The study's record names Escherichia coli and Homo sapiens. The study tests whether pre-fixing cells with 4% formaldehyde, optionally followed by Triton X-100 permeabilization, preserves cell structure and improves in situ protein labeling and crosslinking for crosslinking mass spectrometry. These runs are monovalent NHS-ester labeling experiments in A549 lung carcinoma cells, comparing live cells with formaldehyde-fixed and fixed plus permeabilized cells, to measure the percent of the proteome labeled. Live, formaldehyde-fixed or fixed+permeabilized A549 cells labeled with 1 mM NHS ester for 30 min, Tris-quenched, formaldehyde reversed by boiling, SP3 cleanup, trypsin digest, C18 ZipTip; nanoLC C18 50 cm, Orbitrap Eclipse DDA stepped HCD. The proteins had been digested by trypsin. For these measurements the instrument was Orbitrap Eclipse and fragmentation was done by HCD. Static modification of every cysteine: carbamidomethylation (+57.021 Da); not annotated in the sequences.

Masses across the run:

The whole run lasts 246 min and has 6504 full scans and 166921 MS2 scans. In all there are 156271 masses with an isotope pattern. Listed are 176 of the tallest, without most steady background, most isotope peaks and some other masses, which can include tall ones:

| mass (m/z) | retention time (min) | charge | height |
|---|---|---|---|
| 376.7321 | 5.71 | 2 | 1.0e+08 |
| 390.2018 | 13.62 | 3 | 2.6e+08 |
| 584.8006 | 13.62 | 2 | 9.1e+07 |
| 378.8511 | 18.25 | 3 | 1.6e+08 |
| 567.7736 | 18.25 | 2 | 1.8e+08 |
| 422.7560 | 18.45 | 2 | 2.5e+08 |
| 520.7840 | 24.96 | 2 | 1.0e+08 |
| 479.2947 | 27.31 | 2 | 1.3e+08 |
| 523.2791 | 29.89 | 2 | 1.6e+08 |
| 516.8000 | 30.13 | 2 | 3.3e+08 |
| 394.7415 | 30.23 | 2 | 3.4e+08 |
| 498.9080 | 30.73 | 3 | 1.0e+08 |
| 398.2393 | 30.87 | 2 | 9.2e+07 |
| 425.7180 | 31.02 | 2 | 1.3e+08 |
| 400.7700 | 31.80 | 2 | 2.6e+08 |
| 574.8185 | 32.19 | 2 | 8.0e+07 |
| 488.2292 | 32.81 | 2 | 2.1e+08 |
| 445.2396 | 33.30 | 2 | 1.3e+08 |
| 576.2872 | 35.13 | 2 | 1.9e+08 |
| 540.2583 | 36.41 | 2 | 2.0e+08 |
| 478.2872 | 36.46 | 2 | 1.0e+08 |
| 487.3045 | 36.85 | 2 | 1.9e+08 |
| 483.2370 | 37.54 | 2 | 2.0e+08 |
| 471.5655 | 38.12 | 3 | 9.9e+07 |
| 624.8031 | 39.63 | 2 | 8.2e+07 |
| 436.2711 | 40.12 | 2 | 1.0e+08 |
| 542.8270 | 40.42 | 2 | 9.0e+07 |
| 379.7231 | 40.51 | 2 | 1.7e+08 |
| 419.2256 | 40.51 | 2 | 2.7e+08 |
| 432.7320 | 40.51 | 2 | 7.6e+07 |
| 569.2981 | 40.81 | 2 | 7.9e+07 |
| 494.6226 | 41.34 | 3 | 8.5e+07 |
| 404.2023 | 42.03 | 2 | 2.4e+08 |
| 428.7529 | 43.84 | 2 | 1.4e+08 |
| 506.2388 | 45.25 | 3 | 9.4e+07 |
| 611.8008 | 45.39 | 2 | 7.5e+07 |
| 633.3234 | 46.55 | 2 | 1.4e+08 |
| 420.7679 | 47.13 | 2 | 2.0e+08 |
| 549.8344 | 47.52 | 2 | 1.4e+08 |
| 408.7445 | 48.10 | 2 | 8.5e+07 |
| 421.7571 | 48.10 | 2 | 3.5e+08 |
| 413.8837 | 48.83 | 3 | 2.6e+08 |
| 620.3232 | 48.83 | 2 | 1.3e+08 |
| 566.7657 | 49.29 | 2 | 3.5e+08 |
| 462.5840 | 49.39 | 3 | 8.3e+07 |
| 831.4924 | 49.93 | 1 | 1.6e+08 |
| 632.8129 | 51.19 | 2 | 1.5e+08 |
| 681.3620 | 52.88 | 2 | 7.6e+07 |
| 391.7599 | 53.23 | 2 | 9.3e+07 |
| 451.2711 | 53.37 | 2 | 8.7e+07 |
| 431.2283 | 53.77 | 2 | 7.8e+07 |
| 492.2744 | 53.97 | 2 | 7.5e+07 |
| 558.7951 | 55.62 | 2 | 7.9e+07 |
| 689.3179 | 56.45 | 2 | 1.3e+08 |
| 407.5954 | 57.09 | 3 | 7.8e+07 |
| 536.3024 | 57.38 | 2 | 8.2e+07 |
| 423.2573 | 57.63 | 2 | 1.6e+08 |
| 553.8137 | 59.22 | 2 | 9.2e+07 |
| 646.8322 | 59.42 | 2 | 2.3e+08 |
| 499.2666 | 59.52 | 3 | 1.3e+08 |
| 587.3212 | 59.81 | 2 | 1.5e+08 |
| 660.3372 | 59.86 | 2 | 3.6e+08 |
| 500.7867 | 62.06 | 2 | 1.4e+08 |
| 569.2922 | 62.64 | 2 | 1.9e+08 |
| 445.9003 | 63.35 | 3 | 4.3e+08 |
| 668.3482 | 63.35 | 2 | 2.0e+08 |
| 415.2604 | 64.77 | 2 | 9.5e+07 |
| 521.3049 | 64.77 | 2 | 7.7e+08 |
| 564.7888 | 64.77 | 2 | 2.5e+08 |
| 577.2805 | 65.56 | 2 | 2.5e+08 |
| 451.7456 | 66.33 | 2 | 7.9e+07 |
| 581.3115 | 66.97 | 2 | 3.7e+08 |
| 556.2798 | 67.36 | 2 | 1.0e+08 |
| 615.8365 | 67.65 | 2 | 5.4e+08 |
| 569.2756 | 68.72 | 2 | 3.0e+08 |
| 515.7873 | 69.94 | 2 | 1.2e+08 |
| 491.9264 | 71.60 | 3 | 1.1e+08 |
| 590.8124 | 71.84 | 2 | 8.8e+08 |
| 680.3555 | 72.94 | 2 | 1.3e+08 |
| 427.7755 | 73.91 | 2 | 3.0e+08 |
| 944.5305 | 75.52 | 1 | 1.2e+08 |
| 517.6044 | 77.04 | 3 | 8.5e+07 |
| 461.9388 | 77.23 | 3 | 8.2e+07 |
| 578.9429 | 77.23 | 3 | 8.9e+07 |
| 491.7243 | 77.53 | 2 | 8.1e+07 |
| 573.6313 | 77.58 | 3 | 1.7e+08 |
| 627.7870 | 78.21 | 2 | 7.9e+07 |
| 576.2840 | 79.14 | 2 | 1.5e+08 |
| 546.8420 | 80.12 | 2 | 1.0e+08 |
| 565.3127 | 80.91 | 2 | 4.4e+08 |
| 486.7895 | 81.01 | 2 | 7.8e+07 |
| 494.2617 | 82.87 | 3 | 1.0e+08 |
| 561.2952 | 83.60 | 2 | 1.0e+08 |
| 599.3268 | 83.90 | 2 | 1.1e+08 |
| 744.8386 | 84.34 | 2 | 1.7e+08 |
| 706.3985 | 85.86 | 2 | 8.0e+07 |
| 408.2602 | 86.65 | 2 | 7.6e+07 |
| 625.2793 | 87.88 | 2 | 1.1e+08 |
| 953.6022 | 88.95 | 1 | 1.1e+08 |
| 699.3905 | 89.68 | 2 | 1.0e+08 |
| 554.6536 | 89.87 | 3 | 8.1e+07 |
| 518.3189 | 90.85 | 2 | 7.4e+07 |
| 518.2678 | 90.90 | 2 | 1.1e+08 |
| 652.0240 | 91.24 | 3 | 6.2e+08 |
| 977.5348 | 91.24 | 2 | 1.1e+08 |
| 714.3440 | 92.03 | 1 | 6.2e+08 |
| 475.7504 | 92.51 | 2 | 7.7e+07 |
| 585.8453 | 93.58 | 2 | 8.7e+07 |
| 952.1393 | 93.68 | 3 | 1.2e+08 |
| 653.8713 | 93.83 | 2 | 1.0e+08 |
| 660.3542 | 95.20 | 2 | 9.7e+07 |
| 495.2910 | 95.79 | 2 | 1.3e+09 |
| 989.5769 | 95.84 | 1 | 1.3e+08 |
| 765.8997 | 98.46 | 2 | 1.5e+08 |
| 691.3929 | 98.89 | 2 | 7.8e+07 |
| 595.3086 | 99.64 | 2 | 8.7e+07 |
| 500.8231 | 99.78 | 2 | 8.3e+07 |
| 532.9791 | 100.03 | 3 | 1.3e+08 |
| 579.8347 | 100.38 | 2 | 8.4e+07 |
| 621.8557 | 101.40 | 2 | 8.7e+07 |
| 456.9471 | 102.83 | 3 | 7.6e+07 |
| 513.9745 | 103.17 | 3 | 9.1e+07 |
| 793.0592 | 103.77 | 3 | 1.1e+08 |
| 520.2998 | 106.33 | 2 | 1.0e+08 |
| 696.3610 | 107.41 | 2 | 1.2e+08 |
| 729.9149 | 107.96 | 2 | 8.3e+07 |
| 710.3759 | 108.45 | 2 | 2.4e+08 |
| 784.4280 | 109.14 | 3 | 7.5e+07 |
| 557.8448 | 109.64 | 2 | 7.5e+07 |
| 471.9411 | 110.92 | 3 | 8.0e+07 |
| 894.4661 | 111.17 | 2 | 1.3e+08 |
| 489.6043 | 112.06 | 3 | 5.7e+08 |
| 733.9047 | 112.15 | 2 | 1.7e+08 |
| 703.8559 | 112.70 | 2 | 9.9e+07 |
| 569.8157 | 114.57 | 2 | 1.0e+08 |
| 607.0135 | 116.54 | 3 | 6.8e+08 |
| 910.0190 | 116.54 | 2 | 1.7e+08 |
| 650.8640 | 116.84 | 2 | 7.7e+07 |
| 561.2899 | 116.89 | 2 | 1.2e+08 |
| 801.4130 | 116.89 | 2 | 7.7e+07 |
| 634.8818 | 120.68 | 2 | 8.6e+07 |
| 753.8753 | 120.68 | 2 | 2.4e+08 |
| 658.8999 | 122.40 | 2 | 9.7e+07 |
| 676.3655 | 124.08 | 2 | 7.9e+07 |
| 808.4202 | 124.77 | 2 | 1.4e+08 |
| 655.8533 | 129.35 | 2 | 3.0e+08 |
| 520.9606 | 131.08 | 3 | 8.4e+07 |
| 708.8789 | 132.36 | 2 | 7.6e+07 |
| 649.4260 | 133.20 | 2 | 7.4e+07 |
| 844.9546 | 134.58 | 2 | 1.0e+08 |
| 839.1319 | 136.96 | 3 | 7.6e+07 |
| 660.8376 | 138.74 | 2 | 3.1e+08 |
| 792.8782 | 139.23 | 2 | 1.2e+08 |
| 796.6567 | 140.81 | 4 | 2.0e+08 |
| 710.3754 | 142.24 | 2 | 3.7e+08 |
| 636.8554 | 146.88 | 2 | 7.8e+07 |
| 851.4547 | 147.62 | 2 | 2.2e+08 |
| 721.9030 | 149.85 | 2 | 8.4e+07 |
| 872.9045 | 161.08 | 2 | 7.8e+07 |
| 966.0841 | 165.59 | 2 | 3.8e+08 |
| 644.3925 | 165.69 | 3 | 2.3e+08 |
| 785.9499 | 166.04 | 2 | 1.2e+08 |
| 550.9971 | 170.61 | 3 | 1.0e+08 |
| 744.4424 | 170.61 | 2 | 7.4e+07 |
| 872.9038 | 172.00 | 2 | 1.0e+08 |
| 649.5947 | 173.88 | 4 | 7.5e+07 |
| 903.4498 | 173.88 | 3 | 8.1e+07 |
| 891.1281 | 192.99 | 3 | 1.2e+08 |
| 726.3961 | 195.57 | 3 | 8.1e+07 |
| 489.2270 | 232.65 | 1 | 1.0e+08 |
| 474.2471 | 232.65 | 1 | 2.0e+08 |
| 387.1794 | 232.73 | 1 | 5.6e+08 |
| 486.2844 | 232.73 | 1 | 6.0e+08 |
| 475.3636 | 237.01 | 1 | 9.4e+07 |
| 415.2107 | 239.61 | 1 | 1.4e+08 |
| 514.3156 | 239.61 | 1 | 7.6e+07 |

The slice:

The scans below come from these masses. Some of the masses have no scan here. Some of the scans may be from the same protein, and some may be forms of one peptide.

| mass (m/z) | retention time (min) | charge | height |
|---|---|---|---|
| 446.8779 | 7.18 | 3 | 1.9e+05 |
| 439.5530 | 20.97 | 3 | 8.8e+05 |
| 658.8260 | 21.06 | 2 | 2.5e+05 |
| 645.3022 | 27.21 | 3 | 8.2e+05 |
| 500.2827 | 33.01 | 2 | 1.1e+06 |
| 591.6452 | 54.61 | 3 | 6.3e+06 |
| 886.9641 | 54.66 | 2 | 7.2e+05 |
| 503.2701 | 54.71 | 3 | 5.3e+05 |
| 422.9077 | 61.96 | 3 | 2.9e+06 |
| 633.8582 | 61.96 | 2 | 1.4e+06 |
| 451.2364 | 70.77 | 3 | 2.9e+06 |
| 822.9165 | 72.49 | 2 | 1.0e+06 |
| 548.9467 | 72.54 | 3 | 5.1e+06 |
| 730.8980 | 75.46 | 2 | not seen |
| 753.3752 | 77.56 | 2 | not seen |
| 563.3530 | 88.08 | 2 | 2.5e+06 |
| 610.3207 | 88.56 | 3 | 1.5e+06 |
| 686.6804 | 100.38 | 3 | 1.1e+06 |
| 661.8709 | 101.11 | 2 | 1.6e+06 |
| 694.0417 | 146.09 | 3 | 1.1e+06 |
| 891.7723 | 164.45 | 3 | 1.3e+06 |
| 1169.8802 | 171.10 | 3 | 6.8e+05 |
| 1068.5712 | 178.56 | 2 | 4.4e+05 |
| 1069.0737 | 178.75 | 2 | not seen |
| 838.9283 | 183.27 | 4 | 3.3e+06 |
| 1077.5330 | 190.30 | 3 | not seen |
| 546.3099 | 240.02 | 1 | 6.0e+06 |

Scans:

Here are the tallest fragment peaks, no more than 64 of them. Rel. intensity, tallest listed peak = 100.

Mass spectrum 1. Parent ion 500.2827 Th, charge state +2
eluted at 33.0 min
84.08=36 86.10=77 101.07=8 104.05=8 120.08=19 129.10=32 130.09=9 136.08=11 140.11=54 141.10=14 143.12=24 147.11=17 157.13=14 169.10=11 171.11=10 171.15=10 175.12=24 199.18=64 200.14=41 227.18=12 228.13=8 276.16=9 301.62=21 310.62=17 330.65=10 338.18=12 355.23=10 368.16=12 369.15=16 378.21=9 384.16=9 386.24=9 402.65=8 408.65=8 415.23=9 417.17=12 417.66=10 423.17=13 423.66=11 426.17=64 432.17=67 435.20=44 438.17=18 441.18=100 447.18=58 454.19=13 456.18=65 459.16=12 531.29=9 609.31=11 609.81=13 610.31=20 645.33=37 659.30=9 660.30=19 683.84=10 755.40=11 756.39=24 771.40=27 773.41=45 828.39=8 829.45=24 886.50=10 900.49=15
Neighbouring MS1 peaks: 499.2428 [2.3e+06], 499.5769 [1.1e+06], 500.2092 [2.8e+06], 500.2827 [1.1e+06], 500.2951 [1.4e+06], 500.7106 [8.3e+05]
Best hit: VAK(+56.03)NELNR
Conf.: moderate, 75%
Source protein: Ribosome biogenesis regulatory protein homolog (RRS1, Q15050), if the peptide is right
Explained peaks:
imm L/I: 86.10
a2: 143.12
b2: 171.11
y1: 175.12
b3: 355.23
y6++: 415.23
y4: 531.29
y5: 645.33
y6: 829.45
y7: 900.49

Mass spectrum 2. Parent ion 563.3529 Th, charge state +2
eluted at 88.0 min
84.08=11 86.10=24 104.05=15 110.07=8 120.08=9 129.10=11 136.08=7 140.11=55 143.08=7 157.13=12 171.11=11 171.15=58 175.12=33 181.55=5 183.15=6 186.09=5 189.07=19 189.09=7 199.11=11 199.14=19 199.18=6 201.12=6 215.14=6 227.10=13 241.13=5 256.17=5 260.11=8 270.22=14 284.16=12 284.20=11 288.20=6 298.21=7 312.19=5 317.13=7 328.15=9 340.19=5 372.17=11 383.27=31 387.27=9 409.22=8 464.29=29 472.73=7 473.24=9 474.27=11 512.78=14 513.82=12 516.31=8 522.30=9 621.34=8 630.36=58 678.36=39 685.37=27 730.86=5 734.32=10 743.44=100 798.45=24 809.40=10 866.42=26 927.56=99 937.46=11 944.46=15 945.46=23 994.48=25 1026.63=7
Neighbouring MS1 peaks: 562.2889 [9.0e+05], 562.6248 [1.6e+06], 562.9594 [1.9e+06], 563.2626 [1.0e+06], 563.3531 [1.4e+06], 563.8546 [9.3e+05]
Best hit: VVK(+56.03)LNEVIR
Conf.: strong, 90%
Source protein: S-adenosylhomocysteine hydrolase-like protein 1 (AHCYL1, O43865)
Explained peaks:
imm L/I: 86.10
a2: 171.15
y1: 175.12
b2: 199.14
int K(+56.03)L-CO: 270.22
int VK(+56.03): 284.20
y2: 288.20
int K(+56.03)L: 298.21
b3: 383.27
y3: 387.27
y7++: 464.29
y8++: 513.82
y4: 516.31
y5: 630.36
y6: 743.44
y7: 927.56
y8: 1026.63

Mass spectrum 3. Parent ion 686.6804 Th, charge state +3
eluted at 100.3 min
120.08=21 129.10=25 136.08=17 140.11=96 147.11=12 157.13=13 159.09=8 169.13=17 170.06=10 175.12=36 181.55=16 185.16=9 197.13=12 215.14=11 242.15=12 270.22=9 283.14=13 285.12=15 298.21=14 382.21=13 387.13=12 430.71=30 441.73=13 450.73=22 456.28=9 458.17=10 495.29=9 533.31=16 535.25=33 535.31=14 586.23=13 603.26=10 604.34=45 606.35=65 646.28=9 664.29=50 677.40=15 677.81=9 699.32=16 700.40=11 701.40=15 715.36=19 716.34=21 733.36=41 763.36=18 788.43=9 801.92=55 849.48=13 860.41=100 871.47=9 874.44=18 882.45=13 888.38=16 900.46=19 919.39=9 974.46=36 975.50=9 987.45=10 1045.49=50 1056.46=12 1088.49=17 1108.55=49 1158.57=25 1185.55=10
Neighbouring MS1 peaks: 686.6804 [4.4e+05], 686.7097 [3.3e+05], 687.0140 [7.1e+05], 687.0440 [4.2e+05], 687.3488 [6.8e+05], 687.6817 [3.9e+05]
Best hit: QMSGAQIK(+56.03)IANPVEGSTDR
Conf.: strong, 90%
Source protein: Poly(rC)-binding protein 2 (PCBP2, Q15366)
Explained peaks:
y1: 175.12
int ANP: 283.14
int ANPV: 382.21
b4-NH3: 387.13
y8++: 430.71
b8-H2O++: 441.73
b8++: 450.73
b5-NH3: 458.17
y5: 535.25
b6-NH3: 586.23
b6: 603.26
y6-H2O: 646.28
y6: 664.29
b7-NH3: 699.32
b7: 716.34
y7: 763.36
y8: 860.41
b8-H2O: 882.45
b8: 900.46
y9: 974.46
y10: 1045.49
y11: 1158.57

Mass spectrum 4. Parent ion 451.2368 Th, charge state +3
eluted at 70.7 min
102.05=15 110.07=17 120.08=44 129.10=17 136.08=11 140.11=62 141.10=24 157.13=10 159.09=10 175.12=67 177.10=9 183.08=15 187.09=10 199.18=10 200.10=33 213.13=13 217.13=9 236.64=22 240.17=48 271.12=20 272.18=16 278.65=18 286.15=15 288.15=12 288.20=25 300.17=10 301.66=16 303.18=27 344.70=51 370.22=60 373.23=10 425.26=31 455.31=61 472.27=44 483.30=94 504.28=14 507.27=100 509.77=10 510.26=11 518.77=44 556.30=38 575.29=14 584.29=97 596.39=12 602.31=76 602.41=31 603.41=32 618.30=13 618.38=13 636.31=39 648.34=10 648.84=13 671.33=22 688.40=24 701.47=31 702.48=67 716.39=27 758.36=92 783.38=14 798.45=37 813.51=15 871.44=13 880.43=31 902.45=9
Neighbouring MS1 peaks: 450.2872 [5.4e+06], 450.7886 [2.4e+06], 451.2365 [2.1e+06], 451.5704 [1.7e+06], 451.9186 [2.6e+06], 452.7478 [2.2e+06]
Best hit: K(+56.03)MRPFEGFQR
Conf.: moderate, 70%
Alternative assignments: (+56.03)-KMRPFEGFQR, very weak, 15%
Source protein: Heterogeneous nuclear ribonucleoprotein U-like protein 1 (HNRNPUL1, Q9BUJ2)
Explained peaks for the leading candidate:
imm E: 102.05
imm F: 120.08
a1: 157.13
y1: 175.12
b3++: 236.64
y2-NH3: 286.15
y2: 303.18
b3: 472.27
y4: 507.27
y8-H2O++: 509.77
y8-NH3++: 510.26
y8++: 518.77
y9-H2O++: 575.29
y9++: 584.29
y5-H2O: 618.30
y5: 636.31
a5: 688.40
b5: 716.39
y6: 783.38
y7: 880.43
b7: 902.45

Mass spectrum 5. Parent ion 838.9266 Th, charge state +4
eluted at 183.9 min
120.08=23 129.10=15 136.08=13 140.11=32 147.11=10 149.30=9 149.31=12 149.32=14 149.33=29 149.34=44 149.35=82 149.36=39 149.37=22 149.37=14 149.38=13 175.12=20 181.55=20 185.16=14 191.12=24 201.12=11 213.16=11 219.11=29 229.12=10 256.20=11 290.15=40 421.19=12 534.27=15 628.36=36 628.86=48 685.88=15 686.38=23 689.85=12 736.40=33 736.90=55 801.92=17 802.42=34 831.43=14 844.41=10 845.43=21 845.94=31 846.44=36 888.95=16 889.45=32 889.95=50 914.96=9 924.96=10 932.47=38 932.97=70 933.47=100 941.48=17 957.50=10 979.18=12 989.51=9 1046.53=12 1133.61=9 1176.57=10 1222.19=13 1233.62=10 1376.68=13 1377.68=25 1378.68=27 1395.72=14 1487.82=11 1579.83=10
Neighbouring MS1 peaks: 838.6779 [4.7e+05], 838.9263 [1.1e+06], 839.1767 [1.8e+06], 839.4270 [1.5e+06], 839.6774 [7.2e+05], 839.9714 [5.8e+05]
Best hit: AFAMIIDKLEEDISSSMTN(+0.98)STAASRPPVTLR
Conf.: weak, 40%
Source protein: Poly(rC)-binding protein 2 (PCBP2, Q15366), if the peptide is right
Explained peaks:
imm F: 120.08
y1: 175.12
a2: 191.12
b2: 219.11
b3: 290.15
b4: 421.19
b5: 534.27
y12++: 628.36
y12++ iso1: 628.86
y13++: 685.88
y13++ iso1: 686.38
y14++: 736.40
y14++ iso1: 736.90
y15++: 801.92
y16++: 845.43
y16++ iso1: 845.94
y16++ iso2: 846.44
y17++: 888.95
y17++ iso1: 889.45
y17++ iso2: 889.95
y18++: 932.47
y18++ iso1: 932.97
y18++ iso2: 933.47
y20++: 1046.53
b12: 1376.68

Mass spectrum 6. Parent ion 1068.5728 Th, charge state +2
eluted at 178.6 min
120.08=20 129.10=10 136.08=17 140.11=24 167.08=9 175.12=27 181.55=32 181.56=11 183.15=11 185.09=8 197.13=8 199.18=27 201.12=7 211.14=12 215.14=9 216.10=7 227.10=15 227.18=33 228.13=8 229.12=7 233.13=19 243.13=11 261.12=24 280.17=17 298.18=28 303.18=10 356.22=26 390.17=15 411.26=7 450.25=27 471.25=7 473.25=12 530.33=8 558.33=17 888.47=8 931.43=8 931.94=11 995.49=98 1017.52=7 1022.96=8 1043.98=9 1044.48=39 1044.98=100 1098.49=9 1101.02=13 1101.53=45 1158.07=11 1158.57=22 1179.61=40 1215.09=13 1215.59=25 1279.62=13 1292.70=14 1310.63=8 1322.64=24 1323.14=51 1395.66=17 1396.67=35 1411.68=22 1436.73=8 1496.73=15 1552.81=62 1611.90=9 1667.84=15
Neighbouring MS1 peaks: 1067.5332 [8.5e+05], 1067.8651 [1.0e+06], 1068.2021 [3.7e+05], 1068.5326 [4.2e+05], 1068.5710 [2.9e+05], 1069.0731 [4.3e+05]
Best hit: LLEIDPYLK(+56.03)PYAVDFQR
Conf.: strong, 90%
Source protein: 1,4-alpha-glucan-branching enzyme (GBE1, Q04446)
Explained peaks:
imm F: 120.08
imm Y: 136.08
y1: 175.12
a2: 199.18
b2: 227.18
y2: 303.18
b3: 356.22
y3: 450.25
int LEID: 471.25
int PYLK(+56.03): 558.33
y8: 995.49
y9: 1179.61
y10: 1292.70
y12: 1552.81
y13: 1667.84

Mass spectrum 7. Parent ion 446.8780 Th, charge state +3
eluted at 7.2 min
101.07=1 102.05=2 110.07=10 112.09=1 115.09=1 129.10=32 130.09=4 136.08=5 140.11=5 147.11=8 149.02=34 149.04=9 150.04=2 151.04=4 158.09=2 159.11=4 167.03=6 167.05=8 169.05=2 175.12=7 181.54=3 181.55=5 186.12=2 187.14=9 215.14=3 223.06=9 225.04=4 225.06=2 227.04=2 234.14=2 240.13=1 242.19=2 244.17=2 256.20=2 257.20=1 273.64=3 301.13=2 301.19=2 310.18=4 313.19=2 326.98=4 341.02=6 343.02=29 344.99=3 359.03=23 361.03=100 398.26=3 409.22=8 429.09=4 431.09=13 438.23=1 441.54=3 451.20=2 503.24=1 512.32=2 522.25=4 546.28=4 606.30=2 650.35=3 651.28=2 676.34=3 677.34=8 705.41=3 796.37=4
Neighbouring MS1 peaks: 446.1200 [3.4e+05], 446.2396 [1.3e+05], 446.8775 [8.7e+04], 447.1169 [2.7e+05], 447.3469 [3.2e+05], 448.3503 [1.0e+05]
Best hit: KGNNESYHYAR
Conf.: strong, 90%
Source protein: 1,4-alpha-glucan-branching enzyme (GBE1, Q04446)
Explained peaks:
imm E: 102.05
imm H: 110.07
imm R-NH3: 112.09
imm Y: 136.08
y1-NH3: 158.09
y1: 175.12
b2: 186.12
y4++: 273.64
y3: 409.22
y4: 546.28
y6: 796.37

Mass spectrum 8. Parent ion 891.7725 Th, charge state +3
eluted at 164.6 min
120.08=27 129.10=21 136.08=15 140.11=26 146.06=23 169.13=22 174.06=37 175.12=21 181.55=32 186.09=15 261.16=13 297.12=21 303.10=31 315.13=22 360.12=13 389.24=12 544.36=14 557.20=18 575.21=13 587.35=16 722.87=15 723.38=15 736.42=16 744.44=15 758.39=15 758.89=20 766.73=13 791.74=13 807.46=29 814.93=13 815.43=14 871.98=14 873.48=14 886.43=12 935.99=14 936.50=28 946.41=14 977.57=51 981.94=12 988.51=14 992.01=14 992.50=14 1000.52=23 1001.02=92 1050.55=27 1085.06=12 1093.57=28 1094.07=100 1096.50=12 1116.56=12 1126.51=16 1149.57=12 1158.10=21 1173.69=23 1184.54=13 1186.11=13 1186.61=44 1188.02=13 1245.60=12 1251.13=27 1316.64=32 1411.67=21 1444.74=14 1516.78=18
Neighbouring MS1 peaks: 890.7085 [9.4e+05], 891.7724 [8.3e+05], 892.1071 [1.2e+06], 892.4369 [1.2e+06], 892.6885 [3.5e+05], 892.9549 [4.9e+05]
Best hit: (+42.01)-MEGQSVEELLAKAEQDEAEKLQR
Conf.: very strong, 99%
Source protein: Ribosome biogenesis regulatory protein homolog (RRS1, Q15050)
Explained peaks:
a1: 146.06
b1: 174.06
y1: 175.12
int EGQ-H2O: 297.12
b2: 303.10
int EGQ: 315.13
b3: 360.12
y4: 544.36
b5-H2O: 557.20
b5: 575.21
y12++: 722.87
y12++ iso1: 723.38
y6: 744.44
y13++: 758.39
y13++ iso1: 758.89
y14++: 814.93
y14++ iso1: 815.43
y7: 873.48
y16++: 935.99
y16++ iso1: 936.50
y8: 988.51
y17++: 1000.52
y19-NH3++: 1085.06
y19++: 1093.57
y9: 1116.56
y21++: 1186.11
y10: 1245.60
y11: 1316.64
b13-NH3: 1411.67
y12: 1444.74
Probable co-eluting peptide: ESGYMHIQCTKPDTVGSALNDSPVGLAAYILEK, 4+, precursor 891.94. Ions: y3 389.24, y6 736.42, y7 807.46, b8 946.41, y9 977.57, y11 1173.69

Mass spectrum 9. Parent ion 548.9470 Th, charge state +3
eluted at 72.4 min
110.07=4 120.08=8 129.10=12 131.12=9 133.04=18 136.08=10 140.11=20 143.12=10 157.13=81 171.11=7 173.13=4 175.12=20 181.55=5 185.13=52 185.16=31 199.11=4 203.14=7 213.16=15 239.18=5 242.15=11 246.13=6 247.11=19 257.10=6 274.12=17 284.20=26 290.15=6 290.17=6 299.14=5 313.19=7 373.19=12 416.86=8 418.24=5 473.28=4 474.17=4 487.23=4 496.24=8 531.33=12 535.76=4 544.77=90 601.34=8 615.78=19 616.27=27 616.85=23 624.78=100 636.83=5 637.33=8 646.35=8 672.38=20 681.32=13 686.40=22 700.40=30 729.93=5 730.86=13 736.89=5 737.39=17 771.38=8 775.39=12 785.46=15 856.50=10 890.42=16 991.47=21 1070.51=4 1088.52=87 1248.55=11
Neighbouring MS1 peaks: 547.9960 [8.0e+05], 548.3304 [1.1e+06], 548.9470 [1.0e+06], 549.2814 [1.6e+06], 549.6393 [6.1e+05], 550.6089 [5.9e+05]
Best hit: AIVICPTDEDLKDR
Conf.: very strong, 99%
Source protein: Heterogeneous nuclear ribonucleoprotein U-like protein 1 (HNRNPUL1, Q9BUJ2)
Explained peaks:
imm C(cam): 133.04
a2: 157.13
int PT-CO: 171.11
y1: 175.12
b2: 185.13
int IV-CO: 185.16
int PT: 199.11
int IV: 213.16
int IC-CO: 246.13
int IC: 274.12
b3: 284.20
y2: 290.15
int VIC: 373.19
y3: 418.24
int CPTD: 474.17
y8-H2O++: 487.23
y8++: 496.24
y4: 531.33
y9-H2O++: 535.76
y9++: 544.77
y10-H2O++: 615.78
y10-NH3++: 616.27
y10++: 624.78
y5: 646.35
y11++: 681.32
y12++: 730.86
y6: 775.39
y7: 890.42
y8: 991.47
y9-H2O: 1070.51
y9: 1088.52
y10: 1248.55

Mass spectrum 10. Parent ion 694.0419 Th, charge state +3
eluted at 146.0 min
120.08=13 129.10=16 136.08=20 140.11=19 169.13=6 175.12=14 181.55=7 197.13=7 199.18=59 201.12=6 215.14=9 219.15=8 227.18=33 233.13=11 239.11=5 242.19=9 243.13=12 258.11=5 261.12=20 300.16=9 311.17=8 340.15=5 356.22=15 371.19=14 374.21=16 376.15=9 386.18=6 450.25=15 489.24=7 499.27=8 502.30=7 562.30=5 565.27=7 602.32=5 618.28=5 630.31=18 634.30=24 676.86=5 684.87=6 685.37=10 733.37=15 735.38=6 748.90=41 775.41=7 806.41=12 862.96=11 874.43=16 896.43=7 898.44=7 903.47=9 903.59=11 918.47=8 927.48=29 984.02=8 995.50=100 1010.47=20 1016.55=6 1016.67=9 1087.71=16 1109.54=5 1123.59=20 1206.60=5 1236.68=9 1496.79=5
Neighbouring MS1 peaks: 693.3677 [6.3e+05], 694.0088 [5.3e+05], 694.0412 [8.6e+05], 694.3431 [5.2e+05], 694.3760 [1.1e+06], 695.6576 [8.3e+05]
Compared with scan 6, this peptide measures about 56.03 Da lighter. Shared peaks include scan 6's b2, b3, y1, y3 and y8. Shifted by that mass: that scan's y9 to 1123.59, y10 to 1236.68, y12 to 1496.79.
Best hit: LLEIDPYLKPYAVDFQR
Conf.: very strong, 99%
Source protein: 1,4-alpha-glucan-branching enzyme (GBE1, Q04446)
Explained peaks:
imm F: 120.08
imm Y: 136.08
y1: 175.12
a2: 199.18
int LE-CO: 215.14
b2: 227.18
int PY-CO: 233.13
int LK: 242.19
int LE: 243.13
int PY: 261.12
b3: 356.22
int PYL: 374.21
int DPY: 376.15
y3: 450.25
int IDPY: 489.24
int PYLK: 502.30
y9++: 562.30
y4: 565.27
y6: 735.38
y12++: 748.90
y13++: 806.41
y14++: 862.96
y7: 898.44
y15-H2O++: 918.47
y15++: 927.48
y16++: 984.02
y8: 995.50
y9: 1123.59
y10: 1236.68
y12: 1496.79
Probable co-eluting peptide: THFLMPFPVNYVGECIR, 3+, precursor 694.01. Ions: b2 239.11, b3 386.18, b4 499.27, b5 630.31, y5 634.30, y6 733.37, b7 874.43, y7 896.43, y8 1010.47, y9 1109.54, y10 1206.60

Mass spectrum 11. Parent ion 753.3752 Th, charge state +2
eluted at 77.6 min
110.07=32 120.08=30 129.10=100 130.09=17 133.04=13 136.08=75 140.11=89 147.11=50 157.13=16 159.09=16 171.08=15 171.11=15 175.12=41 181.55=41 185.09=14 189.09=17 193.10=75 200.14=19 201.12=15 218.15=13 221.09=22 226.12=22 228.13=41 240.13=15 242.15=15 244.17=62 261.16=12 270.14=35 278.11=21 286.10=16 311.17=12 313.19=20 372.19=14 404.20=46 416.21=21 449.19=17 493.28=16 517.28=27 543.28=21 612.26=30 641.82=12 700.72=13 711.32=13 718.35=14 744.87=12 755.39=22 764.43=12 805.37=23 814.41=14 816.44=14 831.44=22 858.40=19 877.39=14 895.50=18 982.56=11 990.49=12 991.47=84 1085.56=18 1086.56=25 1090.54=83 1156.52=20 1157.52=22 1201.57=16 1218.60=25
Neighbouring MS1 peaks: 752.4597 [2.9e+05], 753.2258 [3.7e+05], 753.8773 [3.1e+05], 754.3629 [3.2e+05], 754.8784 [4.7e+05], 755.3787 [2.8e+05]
Best hit: STVQVCNSILCPK
Conf.: very strong, 99%
Source protein: Transcription elongation factor, mitochondrial (TEFM, Q96QE5)
Explained peaks:
y1-H2O: 129.10
y1-NH3: 130.09
imm C(cam): 133.04
y1: 147.11
b2-H2O: 171.08
b2: 189.09
y2: 244.17
b3-H2O: 270.14
y3: 404.20
b4: 416.21
y4: 517.28
prec-NH3++: 744.87
y7-NH3: 814.41
y7: 831.44
y8: 991.47
y9: 1090.54
y10-NH3: 1201.57
y10: 1218.60

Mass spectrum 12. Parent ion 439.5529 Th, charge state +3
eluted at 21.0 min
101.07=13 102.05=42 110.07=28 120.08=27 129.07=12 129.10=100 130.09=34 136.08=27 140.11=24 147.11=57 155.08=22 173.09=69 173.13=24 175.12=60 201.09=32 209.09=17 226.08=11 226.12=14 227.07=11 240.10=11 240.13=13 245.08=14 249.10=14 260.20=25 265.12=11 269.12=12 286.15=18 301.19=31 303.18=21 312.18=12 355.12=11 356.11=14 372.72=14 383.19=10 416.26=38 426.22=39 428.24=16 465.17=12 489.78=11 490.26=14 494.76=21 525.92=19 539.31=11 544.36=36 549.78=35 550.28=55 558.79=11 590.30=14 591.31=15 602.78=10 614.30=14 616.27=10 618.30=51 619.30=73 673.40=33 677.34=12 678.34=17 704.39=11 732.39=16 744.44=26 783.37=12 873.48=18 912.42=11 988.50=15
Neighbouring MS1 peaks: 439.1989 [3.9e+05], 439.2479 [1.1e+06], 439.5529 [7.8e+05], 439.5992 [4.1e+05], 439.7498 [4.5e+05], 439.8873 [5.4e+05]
Compared with scan 8, this peptide measures about 1356.66 Da lighter. Shared peaks include that scan's y1, y4, y6, y7 and y8.
Best hit: AEQDEAEKLQR
Conf.: very strong, 99%
Source protein: Ribosome biogenesis regulatory protein homolog (RRS1, Q15050)
Explained peaks:
imm Q: 101.07
imm E: 102.05
a2: 173.09
y1: 175.12
b2: 201.09
y2-NH3: 286.15
y2: 303.18
y6++: 372.72
y3: 416.26
y7-H2O++: 428.24
y8++: 494.76
y4: 544.36
y9-H2O++: 549.78
y9-NH3++: 550.28
y9++: 558.79
y10-H2O++: 614.30
y5: 673.40
y6: 744.44
y7: 873.48
y8: 988.50
Probable co-eluting peptide: NKYEDEINHR, 3+, precursor 439.88. Ions: y2 312.18, y3 426.22, y4 539.31, y6 783.37, y7 912.42

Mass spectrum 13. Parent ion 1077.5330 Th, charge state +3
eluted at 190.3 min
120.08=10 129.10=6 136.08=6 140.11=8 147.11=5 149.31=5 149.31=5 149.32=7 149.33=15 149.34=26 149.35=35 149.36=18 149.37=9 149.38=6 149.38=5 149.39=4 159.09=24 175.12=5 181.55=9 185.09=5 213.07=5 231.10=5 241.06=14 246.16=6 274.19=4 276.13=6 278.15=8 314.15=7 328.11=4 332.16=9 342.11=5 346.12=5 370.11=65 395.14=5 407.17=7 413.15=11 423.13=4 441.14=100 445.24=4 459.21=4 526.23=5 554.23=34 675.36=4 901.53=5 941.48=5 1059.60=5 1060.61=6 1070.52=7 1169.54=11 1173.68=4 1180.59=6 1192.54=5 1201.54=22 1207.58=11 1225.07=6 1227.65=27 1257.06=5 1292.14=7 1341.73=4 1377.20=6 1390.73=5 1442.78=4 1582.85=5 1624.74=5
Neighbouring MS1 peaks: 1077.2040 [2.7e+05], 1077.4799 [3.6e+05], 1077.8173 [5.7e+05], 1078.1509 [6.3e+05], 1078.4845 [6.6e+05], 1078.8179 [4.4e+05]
Best hit: GYWAGLDASAQTTSHELTIPN(+0.98)DLIGCIIGR
Conf.: very weak, 30%
Alternative assignments: GYWAGLDASAQ(+0.98)TTSHELTIPNDLIGCIIGR, very weak, 15%
Source protein: a variant or close relative of Poly(rC)-binding protein 2 (PCBP2, Q15366), if the peptide is right
Explained peaks for the leading candidate:
imm Y: 136.08
imm W: 159.09
y1: 175.12
b3: 407.17
y6: 675.36
y8: 901.53
y24++: 1292.14
y12: 1341.73
y26++: 1377.20
y13: 1442.78

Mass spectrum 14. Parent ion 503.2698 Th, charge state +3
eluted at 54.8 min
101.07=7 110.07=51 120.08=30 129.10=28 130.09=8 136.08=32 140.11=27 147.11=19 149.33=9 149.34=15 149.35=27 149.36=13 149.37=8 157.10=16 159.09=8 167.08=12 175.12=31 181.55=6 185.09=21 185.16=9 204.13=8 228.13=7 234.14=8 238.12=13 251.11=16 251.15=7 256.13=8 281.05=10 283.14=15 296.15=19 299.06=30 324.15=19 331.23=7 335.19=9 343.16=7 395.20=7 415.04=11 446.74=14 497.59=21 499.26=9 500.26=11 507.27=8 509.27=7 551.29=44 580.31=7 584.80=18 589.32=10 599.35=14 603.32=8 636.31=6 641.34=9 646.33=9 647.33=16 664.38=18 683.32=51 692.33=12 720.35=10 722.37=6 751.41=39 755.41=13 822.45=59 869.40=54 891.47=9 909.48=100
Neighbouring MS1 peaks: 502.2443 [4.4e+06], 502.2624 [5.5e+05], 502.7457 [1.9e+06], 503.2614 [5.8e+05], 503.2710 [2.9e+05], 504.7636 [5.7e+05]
Best hit: RK(+56.03)MRPFEGFQR
Conf.: very weak, 30%
Source protein: Heterogeneous nuclear ribonucleoprotein U-like protein 1 (HNRNPUL1, Q9BUJ2), if the peptide is right
Explained peaks:
imm Q: 101.07
imm F: 120.08
y1: 175.12
prec-NH3+++: 497.59
y4: 507.27
b9++: 603.32
y5: 636.31

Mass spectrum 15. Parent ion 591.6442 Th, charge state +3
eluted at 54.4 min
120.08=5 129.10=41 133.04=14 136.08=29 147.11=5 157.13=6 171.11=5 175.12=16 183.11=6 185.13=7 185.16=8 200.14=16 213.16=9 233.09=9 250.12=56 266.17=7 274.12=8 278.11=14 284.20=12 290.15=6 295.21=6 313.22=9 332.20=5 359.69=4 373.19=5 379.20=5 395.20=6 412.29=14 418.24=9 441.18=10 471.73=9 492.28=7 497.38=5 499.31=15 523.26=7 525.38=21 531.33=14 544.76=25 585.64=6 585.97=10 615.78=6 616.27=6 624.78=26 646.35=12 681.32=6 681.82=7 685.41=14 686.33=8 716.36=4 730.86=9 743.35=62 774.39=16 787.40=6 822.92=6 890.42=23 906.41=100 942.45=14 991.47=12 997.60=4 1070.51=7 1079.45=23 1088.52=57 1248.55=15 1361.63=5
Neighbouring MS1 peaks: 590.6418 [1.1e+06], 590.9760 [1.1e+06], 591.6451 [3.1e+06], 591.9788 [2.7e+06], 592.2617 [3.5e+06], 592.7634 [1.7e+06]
Compared with scan 9, the neutral mass is about 128.09 Da heavier. The peaks in common include scan 9's y7, y8, y9, y9++, y10, y10++, y11++ and y12++. Shifted by that mass: scan 9's b2 to 313.22 (b3 here), b3 to 412.29 (b4 here).
Best hit: KAIVICPTDEDLKDR
Conf.: very strong, 99%
Source protein: Heterogeneous nuclear ribonucleoprotein U-like protein 1 (HNRNPUL1, Q9BUJ2)
Explained peaks:
imm C(cam): 133.04
int AI-CO: 157.13
y1: 175.12
b2-NH3: 183.11
int AI: 185.13
int IV-CO: 185.16
b2: 200.14
int IV: 213.16
y4++: 266.17
int IC: 274.12
int AIV: 284.20
y2: 290.15
b3-H2O: 295.21
b3: 313.22
int VIC: 373.19
y6-H2O++: 379.20
b4: 412.29
y3: 418.24
a5: 497.38
b5: 525.38
y4: 531.33
y9++: 544.76
prec-H2O+++: 585.64
prec-NH3+++: 585.97
y10-H2O++: 615.78
y10-NH3++: 616.27
y10++: 624.78
y5: 646.35
y11++: 681.32
y11++ iso1: 681.82
b6: 685.41
y12++: 730.86
y13++: 787.40
y14++: 822.92
y7: 890.42
y8: 991.47
y9-H2O: 1070.51
y9: 1088.52
y10: 1248.55
y11: 1361.63
Probable co-eluting peptide: NYYGYQGYR, 2+, precursor 592.26. Ions: b2 278.11, y3 395.20, b3 441.18, y4 523.26, y5 686.33, y6 743.35, y7 906.41

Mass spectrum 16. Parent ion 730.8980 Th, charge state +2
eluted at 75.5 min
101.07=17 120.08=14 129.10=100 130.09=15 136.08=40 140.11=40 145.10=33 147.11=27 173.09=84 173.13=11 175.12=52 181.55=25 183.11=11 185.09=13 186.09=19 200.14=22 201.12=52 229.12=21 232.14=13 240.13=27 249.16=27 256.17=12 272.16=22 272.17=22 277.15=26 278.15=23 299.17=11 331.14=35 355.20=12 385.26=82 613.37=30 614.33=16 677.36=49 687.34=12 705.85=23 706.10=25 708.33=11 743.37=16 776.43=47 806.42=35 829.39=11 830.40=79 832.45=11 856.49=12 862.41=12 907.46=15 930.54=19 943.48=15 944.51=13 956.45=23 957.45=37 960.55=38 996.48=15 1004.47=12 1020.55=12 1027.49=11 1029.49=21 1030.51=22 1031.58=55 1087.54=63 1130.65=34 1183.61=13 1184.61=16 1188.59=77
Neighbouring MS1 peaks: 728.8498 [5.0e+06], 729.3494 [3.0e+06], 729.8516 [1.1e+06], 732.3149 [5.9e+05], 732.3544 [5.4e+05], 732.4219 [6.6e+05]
Best hit: AMQVAK(+56.03)VSTASVGR
Conf.: strong, 90%
Source protein: Ribosome biogenesis regulatory protein homolog (RRS1, Q15050)
Explained peaks:
imm Q: 101.07
y1: 175.12
y2: 232.14
b3: 331.14
y7: 677.36
y8: 776.43
y9: 960.55
y10: 1031.58
y11: 1130.65

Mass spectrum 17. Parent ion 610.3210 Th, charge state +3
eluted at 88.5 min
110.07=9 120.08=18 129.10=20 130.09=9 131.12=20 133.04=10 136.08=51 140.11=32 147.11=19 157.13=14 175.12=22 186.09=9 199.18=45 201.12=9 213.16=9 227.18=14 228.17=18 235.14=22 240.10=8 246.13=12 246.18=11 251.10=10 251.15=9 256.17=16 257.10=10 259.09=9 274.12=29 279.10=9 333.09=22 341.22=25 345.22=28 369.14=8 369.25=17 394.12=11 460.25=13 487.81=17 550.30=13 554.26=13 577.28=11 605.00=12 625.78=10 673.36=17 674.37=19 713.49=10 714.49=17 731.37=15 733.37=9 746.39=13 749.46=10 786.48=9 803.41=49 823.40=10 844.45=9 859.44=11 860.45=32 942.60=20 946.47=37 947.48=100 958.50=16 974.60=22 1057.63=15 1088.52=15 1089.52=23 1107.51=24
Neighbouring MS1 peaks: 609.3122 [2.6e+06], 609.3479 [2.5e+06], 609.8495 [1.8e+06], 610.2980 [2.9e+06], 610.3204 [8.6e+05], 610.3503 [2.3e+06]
Best hit: K(+56.03)AIVICPTDEDLKDR
Conf.: very weak, 25%
Source protein: Heterogeneous nuclear ribonucleoprotein U-like protein 1 (HNRNPUL1, Q9BUJ2), if the peptide is right
Explained peaks:
imm C(cam): 133.04
a1: 157.13
y1: 175.12
a2: 228.17
b2: 256.17
b3: 369.25
y9: 1088.52

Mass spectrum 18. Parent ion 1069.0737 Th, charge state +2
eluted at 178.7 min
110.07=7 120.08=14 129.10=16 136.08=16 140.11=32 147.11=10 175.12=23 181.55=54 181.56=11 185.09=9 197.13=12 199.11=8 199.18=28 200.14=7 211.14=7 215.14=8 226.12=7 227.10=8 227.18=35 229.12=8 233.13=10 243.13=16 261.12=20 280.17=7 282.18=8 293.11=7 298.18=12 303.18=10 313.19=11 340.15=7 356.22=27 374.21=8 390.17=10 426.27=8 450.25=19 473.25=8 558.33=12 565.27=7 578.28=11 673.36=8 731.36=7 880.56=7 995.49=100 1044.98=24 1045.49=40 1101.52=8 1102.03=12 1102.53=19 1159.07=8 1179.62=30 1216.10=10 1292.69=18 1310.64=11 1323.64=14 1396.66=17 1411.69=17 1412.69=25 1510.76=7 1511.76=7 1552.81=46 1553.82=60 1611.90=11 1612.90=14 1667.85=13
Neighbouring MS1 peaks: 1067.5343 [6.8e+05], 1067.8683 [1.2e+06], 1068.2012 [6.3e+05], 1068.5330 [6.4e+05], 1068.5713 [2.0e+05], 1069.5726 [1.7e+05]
Best hit: LLEIDPYLK(+56.03)PYAVDFQR picked at isotope +1
Conf.: strong, 90%
Source protein: 1,4-alpha-glucan-branching enzyme (GBE1, Q04446)
Explained peaks:
imm F: 120.08
imm Y: 136.08
y1: 175.12
a2: 199.18
b2: 227.18
y2: 303.18
b3: 356.22
int PYL: 374.21
y3: 450.25
int PYLK(+56.03): 558.33
y4: 565.27
y8: 995.49
y9: 1179.62
y10: 1292.69
y12: 1552.81
y12 iso1: 1553.82
y13: 1667.85

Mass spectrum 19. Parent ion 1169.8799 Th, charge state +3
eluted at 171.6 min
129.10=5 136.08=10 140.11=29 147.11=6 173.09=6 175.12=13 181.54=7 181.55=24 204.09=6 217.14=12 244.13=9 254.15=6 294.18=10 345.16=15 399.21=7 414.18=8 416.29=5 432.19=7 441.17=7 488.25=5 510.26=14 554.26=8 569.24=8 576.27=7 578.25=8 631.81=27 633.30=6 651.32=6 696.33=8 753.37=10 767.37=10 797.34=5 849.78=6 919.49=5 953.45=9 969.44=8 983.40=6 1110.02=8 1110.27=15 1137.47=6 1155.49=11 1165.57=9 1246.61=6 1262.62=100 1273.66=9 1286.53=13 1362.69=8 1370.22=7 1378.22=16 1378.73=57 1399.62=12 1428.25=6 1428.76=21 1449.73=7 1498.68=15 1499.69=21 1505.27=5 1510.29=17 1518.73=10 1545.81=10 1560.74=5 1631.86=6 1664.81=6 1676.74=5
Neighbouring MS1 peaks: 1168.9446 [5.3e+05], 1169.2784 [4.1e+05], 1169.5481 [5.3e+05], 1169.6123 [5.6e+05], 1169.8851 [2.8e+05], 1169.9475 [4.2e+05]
Best hit: SSEHINEGETAMLVCK(+56.03)SESVPPVTDWAWYK picked at isotope +1
Conf.: weak, 40%
Source protein: Basigin (BSG, P35613), if the peptide is right
Explained peaks:
y1-H2O: 129.10
imm Y: 136.08
y1: 147.11
int VPP: 294.18
int CK(+56.03)S-H2O: 414.18
int CK(+56.03)S: 432.19
b4: 441.17
int PPVTD: 510.26
b5: 554.26
b11-H2O++: 569.24
b11++: 578.25
y10++: 631.81
int PPVTDW: 696.33
y5: 753.37
b7: 797.34
y7: 969.44
b9: 983.40
b11-H2O: 1137.47
b11: 1155.49
y9: 1165.57
y10: 1262.62
b12: 1286.53
b13: 1399.62
b14: 1498.68
b14 iso1: 1499.69
y13-NH3: 1560.74

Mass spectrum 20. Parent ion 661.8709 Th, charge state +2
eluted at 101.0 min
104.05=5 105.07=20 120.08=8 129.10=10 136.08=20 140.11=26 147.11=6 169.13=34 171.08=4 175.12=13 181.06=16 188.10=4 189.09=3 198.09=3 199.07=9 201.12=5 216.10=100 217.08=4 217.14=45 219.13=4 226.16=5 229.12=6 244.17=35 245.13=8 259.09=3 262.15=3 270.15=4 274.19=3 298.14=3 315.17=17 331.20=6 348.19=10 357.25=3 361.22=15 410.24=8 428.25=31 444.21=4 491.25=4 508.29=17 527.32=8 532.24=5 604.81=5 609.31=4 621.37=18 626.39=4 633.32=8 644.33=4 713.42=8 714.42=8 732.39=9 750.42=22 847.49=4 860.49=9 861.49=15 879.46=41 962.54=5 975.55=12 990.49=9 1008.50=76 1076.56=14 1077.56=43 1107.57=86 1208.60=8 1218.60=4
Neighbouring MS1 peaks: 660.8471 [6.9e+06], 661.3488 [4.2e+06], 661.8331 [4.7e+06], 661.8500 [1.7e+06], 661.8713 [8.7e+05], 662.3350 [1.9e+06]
Best hit: YK(+56.03)QDVYLLPK
Conf.: weak, 40%
Source protein: S-adenosylhomocysteine hydrolase-like protein 1 (AHCYL1, O43865) (or a close relative), if the peptide is right
Explained peaks:
y1-H2O: 129.10
imm Y: 136.08
y1: 147.11
y2-H2O: 226.16
y2: 244.17
b2: 348.19
y3: 357.25
y7: 847.49
y8: 975.55

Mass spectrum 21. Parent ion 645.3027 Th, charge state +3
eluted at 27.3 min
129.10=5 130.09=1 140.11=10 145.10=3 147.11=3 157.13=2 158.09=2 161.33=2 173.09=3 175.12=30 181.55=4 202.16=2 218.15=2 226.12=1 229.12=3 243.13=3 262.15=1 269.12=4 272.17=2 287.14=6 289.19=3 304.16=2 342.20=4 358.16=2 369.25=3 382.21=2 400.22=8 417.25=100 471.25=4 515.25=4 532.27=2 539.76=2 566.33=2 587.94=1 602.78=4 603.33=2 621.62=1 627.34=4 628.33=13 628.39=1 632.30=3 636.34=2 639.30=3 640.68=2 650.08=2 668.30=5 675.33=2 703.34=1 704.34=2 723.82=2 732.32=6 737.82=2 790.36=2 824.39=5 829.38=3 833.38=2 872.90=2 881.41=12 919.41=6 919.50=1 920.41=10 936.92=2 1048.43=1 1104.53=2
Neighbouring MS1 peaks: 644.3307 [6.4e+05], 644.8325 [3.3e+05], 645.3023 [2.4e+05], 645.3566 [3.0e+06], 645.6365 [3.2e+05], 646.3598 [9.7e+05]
Best hit: ATNK(+56.03)QMREEDQEEAAK
Conf.: strong, 90%
Source protein: Ribosome biogenesis regulatory protein homolog (RRS1, Q15050)
Explained peaks:
y1-H2O: 129.10
y1-NH3: 130.09
y3++: 145.10
y1: 147.11
b2: 173.09
y2: 218.15
b3-H2O: 269.12
b3: 287.14
y3: 289.19
y4-H2O: 400.22
y14+++: 587.94
y10++: 602.78
y15+++: 621.62
prec-H2O+++: 639.30
y11++: 668.30
y6: 675.33
y12-NH3++: 723.82
y12++: 732.32
y7: 790.36
y13++: 824.39
y14-NH3++: 872.90
y14++: 881.41
y8: 919.41
y9: 1048.43

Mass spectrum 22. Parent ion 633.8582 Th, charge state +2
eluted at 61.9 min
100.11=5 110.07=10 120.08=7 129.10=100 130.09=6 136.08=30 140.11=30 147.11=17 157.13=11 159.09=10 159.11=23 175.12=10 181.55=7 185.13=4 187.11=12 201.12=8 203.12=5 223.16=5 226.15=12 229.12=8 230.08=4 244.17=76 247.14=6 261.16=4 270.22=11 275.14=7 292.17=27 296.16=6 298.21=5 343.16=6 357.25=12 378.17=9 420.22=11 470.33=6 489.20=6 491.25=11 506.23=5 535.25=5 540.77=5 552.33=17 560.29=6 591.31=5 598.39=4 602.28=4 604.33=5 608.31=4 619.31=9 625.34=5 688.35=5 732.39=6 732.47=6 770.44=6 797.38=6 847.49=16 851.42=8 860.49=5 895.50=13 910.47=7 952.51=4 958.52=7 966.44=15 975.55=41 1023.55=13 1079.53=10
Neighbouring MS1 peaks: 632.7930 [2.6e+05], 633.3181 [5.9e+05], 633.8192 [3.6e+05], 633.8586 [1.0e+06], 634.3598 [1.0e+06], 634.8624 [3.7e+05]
Best hit: YKQDVYLLPK
Conf.: very strong, 99%
Source protein: S-adenosylhomocysteine hydrolase-like protein 1 (AHCYL1, O43865) (or a close relative)
Explained peaks:
y1-H2O: 129.10
y1-NH3: 130.09
imm Y: 136.08
y1: 147.11
y2-H2O: 226.15
y2: 244.17
b2-NH3: 275.14
b2: 292.17
int QDV: 343.16
y3: 357.25
int DVY: 378.17
b3: 420.22
y4: 470.33
int DVYL: 491.25
int QDVY: 506.23
b4: 535.25
y9++: 552.33
prec-NH3++: 625.34
y6: 732.47
b6: 797.38
y7: 847.49
b7: 910.47
y8-NH3: 958.52
y8: 975.55
b8: 1023.55

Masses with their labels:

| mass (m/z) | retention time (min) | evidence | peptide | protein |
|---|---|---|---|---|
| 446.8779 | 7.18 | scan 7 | KGNNESYHYAR | GBE1 |
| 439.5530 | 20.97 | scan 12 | AEQDEAEKLQR | RRS1 |
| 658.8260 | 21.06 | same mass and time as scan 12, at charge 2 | AEQDEAEKLQR | RRS1 |
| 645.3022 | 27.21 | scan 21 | ATNK(+56.03)QMREEDQEEAAK | RRS1 |
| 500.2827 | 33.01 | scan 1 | VAK(+56.03)NELNR (uncertain) | RRS1, if the peptide is right |
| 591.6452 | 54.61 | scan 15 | KAIVICPTDEDLKDR | HNRNPUL1 |
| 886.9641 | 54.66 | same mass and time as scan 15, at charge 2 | KAIVICPTDEDLKDR | HNRNPUL1 |
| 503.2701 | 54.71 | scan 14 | RK(+56.03)MRPFEGFQR (only a guess) | HNRNPUL1, if the peptide is right |
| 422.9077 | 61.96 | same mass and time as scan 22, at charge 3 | YKQDVYLLPK | AHCYL1 (or a close relative) |
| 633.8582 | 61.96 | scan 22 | YKQDVYLLPK | AHCYL1 (or a close relative) |
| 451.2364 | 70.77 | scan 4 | K(+56.03)MRPFEGFQR (site uncertain) | HNRNPUL1 |
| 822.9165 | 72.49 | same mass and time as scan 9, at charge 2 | AIVICPTDEDLKDR | HNRNPUL1 |
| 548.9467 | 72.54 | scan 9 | AIVICPTDEDLKDR | HNRNPUL1 |
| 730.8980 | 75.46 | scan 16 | AMQVAK(+56.03)VSTASVGR | RRS1 |
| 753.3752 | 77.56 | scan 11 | STVQVCNSILCPK | TEFM |
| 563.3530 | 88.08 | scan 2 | VVK(+56.03)LNEVIR | AHCYL1 |
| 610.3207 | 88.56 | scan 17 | K(+56.03)AIVICPTDEDLKDR (only a guess) | HNRNPUL1, if the peptide is right |
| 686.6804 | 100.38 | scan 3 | QMSGAQIK(+56.03)IANPVEGSTDR | PCBP2 |
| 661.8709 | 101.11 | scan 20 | YK(+56.03)QDVYLLPK (only a guess) | AHCYL1 (or a close relative), if the peptide is right |
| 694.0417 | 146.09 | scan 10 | LLEIDPYLKPYAVDFQR | GBE1 |
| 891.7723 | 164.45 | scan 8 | (+42.01)-MEGQSVEELLAKAEQDEAEKLQR | RRS1 |
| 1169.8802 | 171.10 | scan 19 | SSEHINEGETAMLVCK(+56.03)SESVPPVTDWAWYK picked at isotope +1 (only a guess) | BSG, if the peptide is right |
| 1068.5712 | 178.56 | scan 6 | LLEIDPYLK(+56.03)PYAVDFQR | GBE1 |
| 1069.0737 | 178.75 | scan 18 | LLEIDPYLK(+56.03)PYAVDFQR picked at isotope +1 | GBE1 |
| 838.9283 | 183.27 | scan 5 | AFAMIIDKLEEDISSSMTN(+0.98)STAASRPPVTLR (only a guess) | PCBP2, if the peptide is right |
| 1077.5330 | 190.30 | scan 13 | GYWAGLDASAQTTSHELTIPN(+0.98)DLIGCIIGR (only a guess) | a variant or close relative of PCBP2, if the peptide is right |
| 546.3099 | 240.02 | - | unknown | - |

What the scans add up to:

- Scans 2 and 22: 2 peptides of S-adenosylhomocysteine hydrolase-like protein 1 (AHCYL1, O43865). These scans cover residues 357-365 and 477-486 of its 530 residues. 1 of the peptides could also come from a close relative. Scan 20 may belong here too.
- Scans 4, 9 and 15: 3 peptides of Heterogeneous nuclear ribonucleoprotein U-like protein 1 (HNRNPUL1, Q9BUJ2). These scans cover residues 517-541 of its 856 residues. Scans 14 and 17 may belong here too.
- Scans 6, 7, 10 and 18: 2 peptides of 1,4-alpha-glucan-branching enzyme (GBE1, Q04446). These scans cover residues 31-47 and 554-564 of its 702 residues.
- Scans 8, 12, 16 and 21: 4 peptides of Ribosome biogenesis regulatory protein homolog (RRS1, Q15050). These scans cover residues 1-23, 221-234 and 287-302 of its 365 residues. Scan 1 may belong here too.